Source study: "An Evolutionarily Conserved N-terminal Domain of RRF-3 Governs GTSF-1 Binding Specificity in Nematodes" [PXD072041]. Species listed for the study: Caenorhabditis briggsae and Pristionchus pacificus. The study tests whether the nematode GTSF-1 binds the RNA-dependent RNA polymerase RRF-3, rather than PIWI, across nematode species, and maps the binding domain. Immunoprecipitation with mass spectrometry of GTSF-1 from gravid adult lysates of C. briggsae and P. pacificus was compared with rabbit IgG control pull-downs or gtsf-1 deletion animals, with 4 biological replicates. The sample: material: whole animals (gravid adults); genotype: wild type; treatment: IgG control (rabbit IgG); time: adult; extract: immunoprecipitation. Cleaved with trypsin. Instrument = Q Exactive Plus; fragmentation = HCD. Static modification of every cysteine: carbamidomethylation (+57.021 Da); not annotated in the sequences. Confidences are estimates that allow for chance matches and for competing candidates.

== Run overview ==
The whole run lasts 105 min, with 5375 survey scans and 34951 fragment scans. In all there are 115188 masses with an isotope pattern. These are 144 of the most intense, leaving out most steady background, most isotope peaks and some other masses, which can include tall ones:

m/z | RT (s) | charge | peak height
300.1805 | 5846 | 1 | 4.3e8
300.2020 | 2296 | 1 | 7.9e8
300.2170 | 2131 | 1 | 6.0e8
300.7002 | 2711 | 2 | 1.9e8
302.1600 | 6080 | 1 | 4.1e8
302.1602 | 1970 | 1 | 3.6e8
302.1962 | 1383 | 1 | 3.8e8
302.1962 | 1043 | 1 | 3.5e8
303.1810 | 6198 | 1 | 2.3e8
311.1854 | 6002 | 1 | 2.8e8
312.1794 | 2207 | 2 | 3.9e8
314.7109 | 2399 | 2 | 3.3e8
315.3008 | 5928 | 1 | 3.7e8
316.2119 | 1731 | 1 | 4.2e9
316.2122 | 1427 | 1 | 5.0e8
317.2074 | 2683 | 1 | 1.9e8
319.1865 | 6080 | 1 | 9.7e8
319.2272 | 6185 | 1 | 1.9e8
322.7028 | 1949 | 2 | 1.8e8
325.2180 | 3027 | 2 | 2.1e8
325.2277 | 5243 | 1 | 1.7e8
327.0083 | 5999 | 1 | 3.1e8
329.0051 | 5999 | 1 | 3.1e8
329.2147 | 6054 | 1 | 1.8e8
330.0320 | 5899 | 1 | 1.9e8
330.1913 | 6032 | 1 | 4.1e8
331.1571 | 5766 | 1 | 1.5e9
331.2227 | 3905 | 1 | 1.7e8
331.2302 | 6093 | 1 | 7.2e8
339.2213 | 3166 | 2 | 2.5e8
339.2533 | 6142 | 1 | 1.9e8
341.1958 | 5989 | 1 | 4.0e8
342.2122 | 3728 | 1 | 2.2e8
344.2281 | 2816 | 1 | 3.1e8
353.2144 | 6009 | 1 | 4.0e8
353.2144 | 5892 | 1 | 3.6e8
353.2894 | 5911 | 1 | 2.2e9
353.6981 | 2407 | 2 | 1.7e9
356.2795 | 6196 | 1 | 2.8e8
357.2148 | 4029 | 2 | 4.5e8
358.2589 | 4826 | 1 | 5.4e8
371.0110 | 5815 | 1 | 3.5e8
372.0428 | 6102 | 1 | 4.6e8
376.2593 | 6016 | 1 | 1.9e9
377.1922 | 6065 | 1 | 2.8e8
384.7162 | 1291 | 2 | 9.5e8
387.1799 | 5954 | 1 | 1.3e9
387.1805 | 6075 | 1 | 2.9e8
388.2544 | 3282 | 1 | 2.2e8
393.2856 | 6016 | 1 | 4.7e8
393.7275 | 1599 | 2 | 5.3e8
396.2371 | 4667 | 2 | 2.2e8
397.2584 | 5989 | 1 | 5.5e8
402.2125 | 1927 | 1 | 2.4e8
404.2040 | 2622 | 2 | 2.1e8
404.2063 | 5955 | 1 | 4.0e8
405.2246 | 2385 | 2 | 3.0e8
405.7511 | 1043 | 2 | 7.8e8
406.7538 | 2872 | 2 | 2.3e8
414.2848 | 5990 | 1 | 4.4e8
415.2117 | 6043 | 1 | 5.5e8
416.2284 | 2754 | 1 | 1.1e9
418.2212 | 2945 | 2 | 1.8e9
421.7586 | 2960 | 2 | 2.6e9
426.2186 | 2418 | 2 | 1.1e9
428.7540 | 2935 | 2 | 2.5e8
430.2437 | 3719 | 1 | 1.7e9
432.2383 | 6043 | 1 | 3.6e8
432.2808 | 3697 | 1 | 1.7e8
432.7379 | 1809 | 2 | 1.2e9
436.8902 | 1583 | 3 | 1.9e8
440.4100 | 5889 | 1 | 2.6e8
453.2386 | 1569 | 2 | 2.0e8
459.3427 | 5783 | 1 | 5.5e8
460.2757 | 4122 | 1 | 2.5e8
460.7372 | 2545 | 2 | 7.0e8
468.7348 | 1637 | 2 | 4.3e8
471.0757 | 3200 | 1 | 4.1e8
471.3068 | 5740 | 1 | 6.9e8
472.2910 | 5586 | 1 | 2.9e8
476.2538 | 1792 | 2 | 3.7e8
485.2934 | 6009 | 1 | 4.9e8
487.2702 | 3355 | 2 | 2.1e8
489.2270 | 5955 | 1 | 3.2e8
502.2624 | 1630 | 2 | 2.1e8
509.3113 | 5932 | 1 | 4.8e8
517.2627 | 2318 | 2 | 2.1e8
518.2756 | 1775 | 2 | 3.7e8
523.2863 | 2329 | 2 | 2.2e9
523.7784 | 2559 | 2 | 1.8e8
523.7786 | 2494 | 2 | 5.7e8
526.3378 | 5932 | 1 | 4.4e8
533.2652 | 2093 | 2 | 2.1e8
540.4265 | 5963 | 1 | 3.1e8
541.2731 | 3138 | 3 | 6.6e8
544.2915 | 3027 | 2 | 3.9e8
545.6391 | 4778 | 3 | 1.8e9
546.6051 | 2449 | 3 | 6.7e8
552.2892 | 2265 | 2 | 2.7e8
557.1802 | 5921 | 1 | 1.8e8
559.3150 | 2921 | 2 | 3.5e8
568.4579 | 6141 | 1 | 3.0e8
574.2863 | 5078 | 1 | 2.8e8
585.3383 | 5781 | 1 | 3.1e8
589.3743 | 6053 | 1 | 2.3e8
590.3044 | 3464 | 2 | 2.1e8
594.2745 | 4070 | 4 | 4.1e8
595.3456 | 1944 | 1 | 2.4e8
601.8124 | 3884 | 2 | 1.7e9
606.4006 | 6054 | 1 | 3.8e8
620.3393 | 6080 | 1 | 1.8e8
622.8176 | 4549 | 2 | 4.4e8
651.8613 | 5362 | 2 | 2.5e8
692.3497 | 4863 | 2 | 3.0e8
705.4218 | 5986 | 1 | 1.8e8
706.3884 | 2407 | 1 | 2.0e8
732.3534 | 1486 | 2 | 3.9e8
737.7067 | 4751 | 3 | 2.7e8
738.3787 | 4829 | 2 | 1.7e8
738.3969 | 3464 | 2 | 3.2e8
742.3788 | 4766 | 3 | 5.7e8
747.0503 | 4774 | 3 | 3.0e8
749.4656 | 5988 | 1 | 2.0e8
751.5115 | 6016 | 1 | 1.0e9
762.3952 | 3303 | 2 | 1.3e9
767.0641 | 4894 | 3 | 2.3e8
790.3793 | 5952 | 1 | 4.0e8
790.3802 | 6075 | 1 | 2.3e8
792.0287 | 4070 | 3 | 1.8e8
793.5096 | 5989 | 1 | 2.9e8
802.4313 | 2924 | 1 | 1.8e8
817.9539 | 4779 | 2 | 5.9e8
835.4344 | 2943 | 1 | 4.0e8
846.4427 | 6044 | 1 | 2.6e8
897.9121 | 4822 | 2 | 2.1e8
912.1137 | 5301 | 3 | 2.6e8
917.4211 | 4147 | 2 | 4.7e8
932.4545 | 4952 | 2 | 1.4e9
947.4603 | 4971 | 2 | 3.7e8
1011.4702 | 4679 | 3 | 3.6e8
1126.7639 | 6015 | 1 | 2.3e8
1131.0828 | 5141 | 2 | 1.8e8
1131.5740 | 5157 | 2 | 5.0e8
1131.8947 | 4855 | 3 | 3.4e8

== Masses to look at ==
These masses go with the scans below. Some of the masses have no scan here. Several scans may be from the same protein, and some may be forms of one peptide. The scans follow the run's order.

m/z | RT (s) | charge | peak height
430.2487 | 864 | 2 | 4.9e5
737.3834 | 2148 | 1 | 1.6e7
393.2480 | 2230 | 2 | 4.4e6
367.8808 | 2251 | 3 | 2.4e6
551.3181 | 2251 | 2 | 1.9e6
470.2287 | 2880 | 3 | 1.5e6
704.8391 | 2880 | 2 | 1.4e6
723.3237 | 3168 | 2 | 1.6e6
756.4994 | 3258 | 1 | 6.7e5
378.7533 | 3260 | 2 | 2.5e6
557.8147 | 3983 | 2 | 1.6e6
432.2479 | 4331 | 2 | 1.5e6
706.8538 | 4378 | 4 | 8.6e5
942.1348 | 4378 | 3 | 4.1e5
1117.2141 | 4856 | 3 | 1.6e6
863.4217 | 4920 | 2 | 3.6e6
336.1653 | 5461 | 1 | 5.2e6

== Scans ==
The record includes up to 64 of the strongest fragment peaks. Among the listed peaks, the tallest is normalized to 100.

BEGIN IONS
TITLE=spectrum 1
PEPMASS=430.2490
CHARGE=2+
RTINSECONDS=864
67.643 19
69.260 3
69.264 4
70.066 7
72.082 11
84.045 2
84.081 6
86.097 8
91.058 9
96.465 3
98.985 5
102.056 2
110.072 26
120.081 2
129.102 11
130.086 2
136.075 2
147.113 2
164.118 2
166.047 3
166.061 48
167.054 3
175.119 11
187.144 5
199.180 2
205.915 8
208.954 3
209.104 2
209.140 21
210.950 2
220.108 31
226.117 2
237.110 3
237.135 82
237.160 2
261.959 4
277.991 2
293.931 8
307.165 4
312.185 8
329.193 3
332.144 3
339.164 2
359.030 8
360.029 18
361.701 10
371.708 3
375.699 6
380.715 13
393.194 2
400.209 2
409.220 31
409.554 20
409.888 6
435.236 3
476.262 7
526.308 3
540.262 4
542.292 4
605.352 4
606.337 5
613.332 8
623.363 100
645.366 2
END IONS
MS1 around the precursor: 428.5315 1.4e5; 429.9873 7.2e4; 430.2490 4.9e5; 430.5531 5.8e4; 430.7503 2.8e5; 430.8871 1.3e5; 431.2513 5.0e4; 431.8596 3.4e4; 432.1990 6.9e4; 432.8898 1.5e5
Assignments: 623.36 -> y5, 237.14 -> b2, 110.07 -> imm(H), 209.14 -> a2, 380.72 -> y6++, 175.12 -> y1, 72.08 -> imm(V), 312.19 -> y5++, 86.10 -> imm(L/I), 70.07 -> imm(P), 606.34 -> y5-NH3, 605.35 -> y5-H2O, 371.71 -> y6-H2O++, 526.31 -> y4, 435.24 -> b4
Candidate: VHPTLHR - 0.95

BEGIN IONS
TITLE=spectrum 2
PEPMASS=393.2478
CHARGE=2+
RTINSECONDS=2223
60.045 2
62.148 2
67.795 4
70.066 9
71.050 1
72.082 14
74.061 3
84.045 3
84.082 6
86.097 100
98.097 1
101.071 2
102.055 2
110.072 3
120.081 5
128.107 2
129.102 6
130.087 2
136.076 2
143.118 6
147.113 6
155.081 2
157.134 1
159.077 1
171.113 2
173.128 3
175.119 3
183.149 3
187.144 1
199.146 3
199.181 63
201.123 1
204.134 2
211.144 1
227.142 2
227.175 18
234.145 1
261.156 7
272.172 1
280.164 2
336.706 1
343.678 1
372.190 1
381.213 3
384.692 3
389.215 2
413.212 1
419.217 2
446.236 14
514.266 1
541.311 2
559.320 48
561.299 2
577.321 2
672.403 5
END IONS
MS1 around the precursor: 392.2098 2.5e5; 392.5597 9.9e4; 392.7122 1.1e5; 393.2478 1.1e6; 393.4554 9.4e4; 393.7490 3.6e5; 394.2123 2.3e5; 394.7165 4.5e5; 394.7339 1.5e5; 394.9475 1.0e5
Assignments: 86.10 -> imm(L/I), 199.18 -> a2, 559.32 -> y6, 227.18 -> b2, 446.24 -> y5, 261.16 -> y3, 143.12 -> IG-CO internal, 84.08 -> imm(K-NH3), 147.11 -> y1, 129.10 -> y1-H2O, 672.40 -> y7, 84.05 -> imm(Q-NH3), 280.16 -> y6++, 171.11 -> IG internal, 130.09 -> y1-NH3, 204.13 -> y2, 101.07 -> imm(Q), 389.22 -> y4, 336.71 -> y7++, 372.19 -> y4-NH3
Candidate: LIIGQGGK - 0.99

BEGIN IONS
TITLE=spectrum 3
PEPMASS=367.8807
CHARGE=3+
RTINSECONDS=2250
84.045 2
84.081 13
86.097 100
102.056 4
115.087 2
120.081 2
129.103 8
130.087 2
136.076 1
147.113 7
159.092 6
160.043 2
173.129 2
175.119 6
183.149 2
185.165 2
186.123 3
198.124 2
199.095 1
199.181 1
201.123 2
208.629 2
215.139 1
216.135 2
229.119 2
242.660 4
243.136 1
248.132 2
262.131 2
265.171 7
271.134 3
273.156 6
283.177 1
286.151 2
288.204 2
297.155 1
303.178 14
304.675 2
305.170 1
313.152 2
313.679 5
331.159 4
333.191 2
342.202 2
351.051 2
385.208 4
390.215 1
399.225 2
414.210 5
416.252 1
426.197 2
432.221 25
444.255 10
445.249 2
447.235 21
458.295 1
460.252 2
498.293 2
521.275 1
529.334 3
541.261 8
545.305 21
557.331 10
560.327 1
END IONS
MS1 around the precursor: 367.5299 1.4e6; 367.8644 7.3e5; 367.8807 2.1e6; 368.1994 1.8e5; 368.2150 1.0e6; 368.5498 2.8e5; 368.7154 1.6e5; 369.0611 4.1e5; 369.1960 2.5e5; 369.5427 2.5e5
Assignments: 86.10 -> imm(L/I), 432.22 -> y3, 545.31 -> y4, 303.18 -> y2, 84.08 -> imm(K-NH3), 557.33 -> b5, 175.12 -> y1, 273.16 -> y4++, 414.21 -> y3-H2O, 331.16 -> b3, 102.06 -> imm(E), 529.33 -> a5, 286.15 -> y2-NH3, 84.05 -> imm(E-H2O), 201.12 -> DL-CO internal, 229.12 -> DL internal, 342.20 -> DLI internal, 216.14 -> b2, 313.15 -> b3-H2O, 198.12 -> b2-H2O, 243.14 -> IE internal, 215.14 -> IE-CO internal
Candidate: SKDLIIEQR - 0.99

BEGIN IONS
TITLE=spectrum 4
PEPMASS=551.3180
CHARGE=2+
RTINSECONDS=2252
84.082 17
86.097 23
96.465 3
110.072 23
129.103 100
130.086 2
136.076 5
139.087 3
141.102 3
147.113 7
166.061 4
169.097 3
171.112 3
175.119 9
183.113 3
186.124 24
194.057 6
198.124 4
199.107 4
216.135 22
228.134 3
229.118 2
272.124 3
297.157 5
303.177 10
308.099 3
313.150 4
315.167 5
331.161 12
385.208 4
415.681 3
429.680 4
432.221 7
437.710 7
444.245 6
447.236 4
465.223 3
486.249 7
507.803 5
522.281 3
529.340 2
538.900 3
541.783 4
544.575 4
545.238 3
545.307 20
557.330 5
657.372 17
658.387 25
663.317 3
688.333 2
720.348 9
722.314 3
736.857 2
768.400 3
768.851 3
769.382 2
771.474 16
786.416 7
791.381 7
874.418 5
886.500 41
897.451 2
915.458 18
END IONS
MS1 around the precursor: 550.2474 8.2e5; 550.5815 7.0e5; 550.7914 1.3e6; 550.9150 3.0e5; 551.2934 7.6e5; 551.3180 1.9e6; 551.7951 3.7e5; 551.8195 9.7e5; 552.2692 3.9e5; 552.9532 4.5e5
The same neutral mass as scan 3, in a different charge state and at about the same time. Recurring here: scan 3's b2, b3, b5, y1, y2, y3 and y4.
Assignments: 886.50 -> y7, 658.39 -> y5, 86.10 -> imm(L/I), 216.14 -> b2, 545.31 -> y4, 84.08 -> imm(K-NH3), 771.47 -> y6, 331.16 -> b3, 303.18 -> y2, 175.12 -> y1, 432.22 -> y3, 444.25 -> b4, 507.80 -> y8++, 557.33 -> b5, 199.11 -> b2-NH3, 198.12 -> b2-H2O, 313.15 -> b3-H2O
Candidate: SKDLIIEQR - 0.99

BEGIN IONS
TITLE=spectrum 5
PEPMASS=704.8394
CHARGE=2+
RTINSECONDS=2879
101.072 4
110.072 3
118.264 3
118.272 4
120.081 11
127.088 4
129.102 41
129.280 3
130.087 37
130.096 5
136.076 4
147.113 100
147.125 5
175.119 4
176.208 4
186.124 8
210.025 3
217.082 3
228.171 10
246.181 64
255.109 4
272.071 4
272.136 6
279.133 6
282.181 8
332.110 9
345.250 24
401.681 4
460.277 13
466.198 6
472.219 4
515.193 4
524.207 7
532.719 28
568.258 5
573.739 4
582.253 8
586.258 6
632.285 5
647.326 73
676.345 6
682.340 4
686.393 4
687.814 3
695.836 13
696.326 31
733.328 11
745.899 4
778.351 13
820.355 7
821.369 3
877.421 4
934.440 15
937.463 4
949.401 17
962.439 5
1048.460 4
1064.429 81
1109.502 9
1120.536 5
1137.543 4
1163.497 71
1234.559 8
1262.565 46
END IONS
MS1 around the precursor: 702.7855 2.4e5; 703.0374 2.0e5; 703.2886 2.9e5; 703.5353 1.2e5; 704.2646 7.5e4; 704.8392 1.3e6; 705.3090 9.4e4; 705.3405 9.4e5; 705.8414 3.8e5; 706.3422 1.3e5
Assignments: 147.11 -> y1, 1064.43 -> b9, 647.33 -> y11++, 1163.50 -> b10, 246.18 -> y2, 1262.57 -> b11, 129.10 -> y1-H2O, 130.09 -> y1-NH3, 696.33 -> precursor-NH3++, 532.72 -> b9++, 345.25 -> y3, 949.40 -> b8, 695.84 -> precursor-H2O++, 460.28 -> y4, 733.33 -> b6, 120.08 -> imm(F), 228.17 -> y2-H2O, 332.11 -> SED internal, 582.25 -> b10++, 820.36 -> b7, 524.21 -> b9-NH3++, 586.26 -> b5, 466.20 -> b8-H2O++, 272.14 -> b2, 676.35 -> y6, 255.11 -> b2-NH3, 573.74 -> b10-NH3++, 937.46 -> y8, 401.68 -> b7-H2O++, 1137.54 -> y10, 472.22 -> b4, 217.08 -> SE internal
Candidate: DREANFSEDVVK - 0.99

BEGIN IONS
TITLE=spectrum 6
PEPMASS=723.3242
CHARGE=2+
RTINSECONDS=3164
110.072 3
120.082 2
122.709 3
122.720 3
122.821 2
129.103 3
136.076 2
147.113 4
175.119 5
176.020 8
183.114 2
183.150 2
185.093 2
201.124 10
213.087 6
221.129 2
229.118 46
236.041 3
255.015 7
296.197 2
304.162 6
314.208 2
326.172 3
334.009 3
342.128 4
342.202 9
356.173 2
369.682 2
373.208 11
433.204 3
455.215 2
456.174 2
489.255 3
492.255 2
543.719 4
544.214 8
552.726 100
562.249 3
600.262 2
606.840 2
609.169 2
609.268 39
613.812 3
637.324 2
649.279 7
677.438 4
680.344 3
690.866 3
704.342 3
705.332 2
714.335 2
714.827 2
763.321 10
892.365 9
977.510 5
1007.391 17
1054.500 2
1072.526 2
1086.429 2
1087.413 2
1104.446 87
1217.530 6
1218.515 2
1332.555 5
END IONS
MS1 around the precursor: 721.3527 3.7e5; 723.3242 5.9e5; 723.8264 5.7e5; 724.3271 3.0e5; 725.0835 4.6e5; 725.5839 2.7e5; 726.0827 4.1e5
Assignments: 552.73 -> y9++, 1104.45 -> y9, 229.12 -> b2, 609.27 -> y10++, 1007.39 -> y8, 763.32 -> y6, 201.12 -> a2, 892.37 -> y7, 342.20 -> b3, 544.21 -> y9-NH3++, 649.28 -> y5, 1217.53 -> y10, 304.16 -> y2, 213.09 -> PD internal, 1332.56 -> y11, 175.12 -> y1, 543.72 -> y9-H2O++, 342.13 -> PDE internal, 562.25 -> y4, 433.20 -> y3, 326.17 -> DLP internal, 600.26 -> y10-H2O++, 456.17 -> PDEN internal, 1087.41 -> y9-NH3, 314.21 -> a3, 185.09 -> PD-CO internal, 1086.43 -> y9-H2O, 455.22 -> LPDE internal
Candidate: IDLPDENSEEER - 0.99

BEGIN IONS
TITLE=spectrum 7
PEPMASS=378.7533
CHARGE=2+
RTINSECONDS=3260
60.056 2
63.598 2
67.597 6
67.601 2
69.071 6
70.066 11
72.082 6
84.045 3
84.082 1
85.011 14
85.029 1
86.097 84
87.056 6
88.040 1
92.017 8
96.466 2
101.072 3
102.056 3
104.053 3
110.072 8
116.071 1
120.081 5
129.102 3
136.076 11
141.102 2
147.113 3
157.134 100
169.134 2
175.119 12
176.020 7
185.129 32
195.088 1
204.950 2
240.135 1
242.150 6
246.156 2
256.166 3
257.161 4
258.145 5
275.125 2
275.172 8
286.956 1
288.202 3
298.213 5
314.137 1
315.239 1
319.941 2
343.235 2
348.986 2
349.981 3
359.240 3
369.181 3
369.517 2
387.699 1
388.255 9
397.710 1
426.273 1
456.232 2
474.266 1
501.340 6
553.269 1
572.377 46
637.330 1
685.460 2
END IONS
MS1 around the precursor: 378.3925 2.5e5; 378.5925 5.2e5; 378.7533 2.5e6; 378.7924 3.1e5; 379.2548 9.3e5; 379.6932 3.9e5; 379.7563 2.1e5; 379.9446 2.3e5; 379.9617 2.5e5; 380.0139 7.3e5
Assignments: 157.13 -> a2, 86.10 -> imm(L/I), 572.38 -> y5, 185.13 -> b2, 388.26 -> y3, 275.17 -> y2, 501.34 -> y4, 242.15 -> LQ internal, 258.15 -> y2-NH3, 298.21 -> IAL internal, 257.16 -> y2-H2O, 147.11 -> y1, 256.17 -> b3, 129.10 -> y1-H2O, 84.05 -> imm(Q-NH3), 101.07 -> imm(Q), 685.46 -> y6, 343.24 -> y6++, 426.27 -> ALLQ internal, 84.08 -> imm(K-NH3)
Candidate: AIALLQK - 0.98

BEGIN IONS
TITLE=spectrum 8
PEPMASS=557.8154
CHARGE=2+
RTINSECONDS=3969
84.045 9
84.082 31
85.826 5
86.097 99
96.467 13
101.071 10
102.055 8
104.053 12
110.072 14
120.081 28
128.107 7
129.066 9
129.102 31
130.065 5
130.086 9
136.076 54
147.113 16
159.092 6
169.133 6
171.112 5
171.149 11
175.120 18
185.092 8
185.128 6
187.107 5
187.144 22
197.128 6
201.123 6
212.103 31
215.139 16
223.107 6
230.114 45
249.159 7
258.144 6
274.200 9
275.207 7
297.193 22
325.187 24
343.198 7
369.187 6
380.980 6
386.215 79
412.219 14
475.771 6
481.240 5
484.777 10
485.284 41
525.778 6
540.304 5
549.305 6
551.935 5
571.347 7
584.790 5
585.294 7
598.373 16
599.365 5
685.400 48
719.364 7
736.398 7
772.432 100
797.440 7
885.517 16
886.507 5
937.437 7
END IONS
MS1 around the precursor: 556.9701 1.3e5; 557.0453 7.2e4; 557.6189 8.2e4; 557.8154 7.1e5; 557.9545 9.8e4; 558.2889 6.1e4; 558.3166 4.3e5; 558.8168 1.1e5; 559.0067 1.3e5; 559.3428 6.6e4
Assignments: 772.43 -> y7, 86.10 -> imm(L/I), 386.22 -> y3, 685.40 -> y6, 230.11 -> b3, 485.28 -> y4, 212.10 -> b3-H2O, 325.19 -> b4-H2O, 187.14 -> TL-CO internal, 175.12 -> y1, 598.37 -> y5, 215.14 -> TL internal, 885.52 -> y8, 412.22 -> b5-H2O, 101.07 -> a2, 484.78 -> y9-H2O++, 129.07 -> b2, 343.20 -> b4, 169.13 -> VP-CO internal, 201.12 -> LS internal, 197.13 -> VP internal, 369.19 -> y3-NH3, 549.31 -> precursor-NH3++
Candidate: GATLSSLVPNR - 0.99

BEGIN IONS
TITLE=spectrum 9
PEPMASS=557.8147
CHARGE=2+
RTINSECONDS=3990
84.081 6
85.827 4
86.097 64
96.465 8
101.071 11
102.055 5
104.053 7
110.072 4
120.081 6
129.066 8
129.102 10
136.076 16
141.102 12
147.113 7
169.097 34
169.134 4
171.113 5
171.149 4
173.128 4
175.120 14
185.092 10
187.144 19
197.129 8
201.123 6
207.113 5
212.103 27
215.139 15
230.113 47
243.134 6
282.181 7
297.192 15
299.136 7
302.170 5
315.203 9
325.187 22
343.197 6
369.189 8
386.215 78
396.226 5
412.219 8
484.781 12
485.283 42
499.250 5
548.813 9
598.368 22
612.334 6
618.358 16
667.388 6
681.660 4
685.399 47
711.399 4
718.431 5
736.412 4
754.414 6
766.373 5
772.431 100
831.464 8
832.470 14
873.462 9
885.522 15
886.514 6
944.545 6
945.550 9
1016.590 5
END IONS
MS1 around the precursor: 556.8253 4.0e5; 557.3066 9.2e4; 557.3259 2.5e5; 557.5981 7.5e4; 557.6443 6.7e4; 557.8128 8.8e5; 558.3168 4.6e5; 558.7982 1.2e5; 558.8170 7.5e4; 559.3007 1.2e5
The same precursor as scan 8 and at about the same time. Recurring here: scan 8's b4, y1, y3, y4, y5, y6, y7 and y8.
Assignments: 772.43 -> y7, 386.22 -> y3, 86.10 -> imm(L/I), 685.40 -> y6, 230.11 -> b3, 485.28 -> y4, 212.10 -> b3-H2O, 598.37 -> y5, 325.19 -> b4-H2O, 187.14 -> TL-CO internal, 885.52 -> y8, 215.14 -> TL internal, 175.12 -> y1, 484.78 -> y9-H2O++, 101.07 -> a2, 315.20 -> a4, 548.81 -> precursor-H2O++, 197.13 -> VP internal, 412.22 -> b5-H2O, 369.19 -> y3-NH3, 129.07 -> b2, 667.39 -> y6-H2O, 343.20 -> b4, 612.33 -> b7-H2O, 201.12 -> LS internal, 754.41 -> y7-H2O, 499.25 -> b6-H2O, 302.17 -> TLS internal, 169.13 -> VP-CO internal, 173.13 -> LS-CO internal, 711.40 -> b8-H2O
Candidate: GATLSSLVPNR - 0.99

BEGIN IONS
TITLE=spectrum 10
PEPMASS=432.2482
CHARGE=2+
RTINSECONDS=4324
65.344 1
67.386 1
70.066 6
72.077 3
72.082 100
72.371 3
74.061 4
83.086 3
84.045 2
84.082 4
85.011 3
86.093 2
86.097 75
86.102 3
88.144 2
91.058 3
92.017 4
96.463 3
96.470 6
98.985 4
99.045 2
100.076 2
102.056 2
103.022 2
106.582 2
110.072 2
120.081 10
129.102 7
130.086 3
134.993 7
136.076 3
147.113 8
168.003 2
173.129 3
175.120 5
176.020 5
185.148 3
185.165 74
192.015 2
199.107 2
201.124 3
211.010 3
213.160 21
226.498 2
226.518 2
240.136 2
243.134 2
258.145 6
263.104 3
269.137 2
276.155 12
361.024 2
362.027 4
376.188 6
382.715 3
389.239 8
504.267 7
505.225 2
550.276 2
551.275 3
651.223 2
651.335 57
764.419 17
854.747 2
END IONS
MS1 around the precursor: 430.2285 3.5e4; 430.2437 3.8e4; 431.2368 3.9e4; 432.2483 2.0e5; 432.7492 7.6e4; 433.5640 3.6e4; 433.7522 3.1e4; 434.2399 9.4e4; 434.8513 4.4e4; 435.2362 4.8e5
Assignments: 72.08 -> imm(V), 86.10 -> imm(L/I), 185.17 -> a2, 651.34 -> y5, 213.16 -> b2, 764.42 -> y6, 276.16 -> y2, 120.08 -> imm(F), 389.24 -> y3, 147.11 -> y1, 504.27 -> y4, 129.10 -> y1-H2O, 258.15 -> y2-H2O, 376.19 -> LFD internal, 84.08 -> imm(K-NH3), 130.09 -> y1-NH3, 263.10 -> FD internal, 382.72 -> y6++, 243.13 -> IE internal, 84.05 -> imm(E-H2O), 102.06 -> imm(E)
Candidate: VLFDIEK - 0.99

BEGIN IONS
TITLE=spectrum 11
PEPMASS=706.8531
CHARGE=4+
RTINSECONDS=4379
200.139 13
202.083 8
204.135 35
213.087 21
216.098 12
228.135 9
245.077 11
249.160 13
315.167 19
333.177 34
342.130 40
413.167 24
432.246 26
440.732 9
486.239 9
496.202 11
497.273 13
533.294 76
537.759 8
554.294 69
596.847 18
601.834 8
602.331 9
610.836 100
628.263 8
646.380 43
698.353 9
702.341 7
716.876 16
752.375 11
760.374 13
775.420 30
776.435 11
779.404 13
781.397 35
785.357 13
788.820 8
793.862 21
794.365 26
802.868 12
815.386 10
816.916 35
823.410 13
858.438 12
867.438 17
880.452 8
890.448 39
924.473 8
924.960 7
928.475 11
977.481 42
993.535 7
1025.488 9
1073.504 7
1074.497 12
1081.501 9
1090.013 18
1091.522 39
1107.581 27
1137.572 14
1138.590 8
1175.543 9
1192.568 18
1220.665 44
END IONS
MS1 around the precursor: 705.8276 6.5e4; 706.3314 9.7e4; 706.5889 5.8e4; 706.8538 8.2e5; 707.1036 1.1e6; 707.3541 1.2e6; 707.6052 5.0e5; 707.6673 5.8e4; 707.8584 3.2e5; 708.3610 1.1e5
Assignments: 610.84 -> b11++, 533.29 -> y5, 554.29 -> b10++, 1220.67 -> b11, 646.38 -> y6, 977.48 -> y9, 342.13 -> PDE internal, 1091.52 -> y10, 890.45 -> y8, 781.40 -> b14++, 816.92 -> b15++, 204.14 -> y2, 333.18 -> y3, 775.42 -> y7, 1107.58 -> b10, 432.25 -> y4, 794.37 -> y15-H2O++ 13C, 413.17 -> PDEA internal, 793.86 -> y15-H2O++, 213.09 -> PD internal, 315.17 -> y3-H2O, 1192.57 -> y11, 1090.01 -> b20++, 867.44 -> b16++, 716.88 -> b13++, 200.14 -> IN-CO internal, 497.27 -> b9++, 779.40 -> b7, 858.44 -> b16-H2O++, 1074.50 -> y10-NH3, 216.10 -> TN internal, 802.87 -> y15++, 245.08 -> DE internal, 602.33 -> b11-H2O++ 13C, 1081.50 -> b20-NH3++, 1175.54 -> y11-NH3, 228.14 -> IN internal, 1025.49 -> b19++, 440.73 -> b8++, 202.08 -> NS internal, 601.83 -> b11-H2O++, 880.45 -> b8, 993.54 -> b9, 1073.50 -> y10-H2O
Candidate: LKDEHGVTINIPDEATNSDEITVEGK - 0.99

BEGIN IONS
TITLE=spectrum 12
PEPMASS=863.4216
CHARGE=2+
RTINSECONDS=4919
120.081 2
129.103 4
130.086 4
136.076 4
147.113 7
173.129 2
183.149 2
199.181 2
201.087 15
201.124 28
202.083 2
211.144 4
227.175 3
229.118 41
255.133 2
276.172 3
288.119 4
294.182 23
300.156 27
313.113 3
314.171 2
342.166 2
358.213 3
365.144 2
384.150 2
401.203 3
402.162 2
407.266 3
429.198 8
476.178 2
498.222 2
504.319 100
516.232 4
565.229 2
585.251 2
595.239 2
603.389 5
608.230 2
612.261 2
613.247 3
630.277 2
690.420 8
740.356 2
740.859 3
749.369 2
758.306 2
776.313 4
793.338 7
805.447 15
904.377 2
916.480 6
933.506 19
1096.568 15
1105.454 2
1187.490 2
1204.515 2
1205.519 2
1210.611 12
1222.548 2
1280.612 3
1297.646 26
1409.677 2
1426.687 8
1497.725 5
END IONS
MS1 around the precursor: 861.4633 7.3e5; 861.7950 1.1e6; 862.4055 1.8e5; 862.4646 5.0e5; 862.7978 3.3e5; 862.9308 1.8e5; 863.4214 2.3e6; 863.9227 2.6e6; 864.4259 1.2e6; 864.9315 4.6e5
Assignments: 504.32 -> y4, 229.12 -> b2, 201.12 -> a2, 300.16 -> b3, 1297.65 -> y11, 294.18 -> y2, 933.51 -> y8, 201.09 -> AE internal, 805.45 -> y7, 1096.57 -> y9, 1210.61 -> y10, 429.20 -> b4, 1426.69 -> y12, 690.42 -> y6, 147.11 -> y1, 793.34 -> b7, 916.48 -> y8-NH3, 603.39 -> y5, 1497.73 -> y13, 516.23 -> b5, 130.09 -> y1-NH3, 776.31 -> b7-NH3, 288.12 -> AES internal, 129.10 -> y1-H2O, 211.14 -> PI internal, 136.08 -> imm(Y), 1280.61 -> y11-NH3, 358.21 -> PIF internal, 613.25 -> b6-NH3, 401.20 -> a4, 740.86 -> y13-NH3++, 407.27 -> y3, 276.17 -> y2-H2O, 120.08 -> imm(F), 1105.45 -> b10-H2O, 498.22 -> b5-H2O, 183.15 -> PI-CO internal, 740.36 -> y13-H2O++, 202.08 -> SN internal, 612.26 -> b6-H2O, 402.16 -> AESN internal, 1205.52 -> b11-H2O 13C, 1204.52 -> b11-H2O, 630.28 -> b6, 365.14 -> SNY internal, 314.17 -> LAE internal, 904.38 -> b8-NH3, 749.37 -> y13++
Candidate: DLAESNYQDSVPIFK - 0.99

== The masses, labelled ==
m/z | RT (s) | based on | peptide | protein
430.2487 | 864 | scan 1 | VHPTLHR | Vgln-1 (A0A2A6B6I8)
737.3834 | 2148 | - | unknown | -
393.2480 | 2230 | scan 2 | LIIGQGGK | Vgln-1 (A0A2A6B6I8)
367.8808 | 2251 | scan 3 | SKDLIIEQR | Vgln-1 (A0A2A6B6I8)
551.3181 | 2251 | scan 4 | SKDLIIEQR | Vgln-1 (A0A2A6B6I8)
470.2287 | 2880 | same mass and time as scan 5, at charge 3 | DREANFSEDVVK | Vgln-1 (A0A2A6B6I8)
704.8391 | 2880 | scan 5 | DREANFSEDVVK | Vgln-1 (A0A2A6B6I8)
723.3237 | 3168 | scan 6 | IDLPDENSEEER | Vgln-1 (A0A2A6B6I8)
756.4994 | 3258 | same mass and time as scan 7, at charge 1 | AIALLQK | Vgln-1 (A0A2A6B6I8)
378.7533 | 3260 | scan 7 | AIALLQK | Vgln-1 (A0A2A6B6I8)
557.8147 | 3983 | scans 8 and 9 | GATLSSLVPNR | Vgln-1 (A0A2A6B6I8)
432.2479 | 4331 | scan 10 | VLFDIEK | Vgln-1 (A0A2A6B6I8)
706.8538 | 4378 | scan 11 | LKDEHGVTINIPDEATNSDEITVEGK | Vgln-1 (A0A2A6B6I8)
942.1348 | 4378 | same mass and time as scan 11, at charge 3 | LKDEHGVTINIPDEATNSDEITVEGK | Vgln-1 (A0A2A6B6I8)
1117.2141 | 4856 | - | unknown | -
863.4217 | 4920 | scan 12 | DLAESNYQDSVPIFK | Vgln-1 (A0A2A6B6I8)
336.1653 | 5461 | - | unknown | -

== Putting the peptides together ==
- Scans 1, 2, 3, 4, 5, 6, 7, 8, 9, 10, 11 and 12: 10 peptides of Vgln-1 (WBGene00273756, A0A2A6B6I8, Pristionchus pacificus). These scans cover residues 374-384, 412-418, 431-456, 479-487, 491-498, 546-560, 585-596, 609-615, 645-651 and 692-703 of its 1225 residues.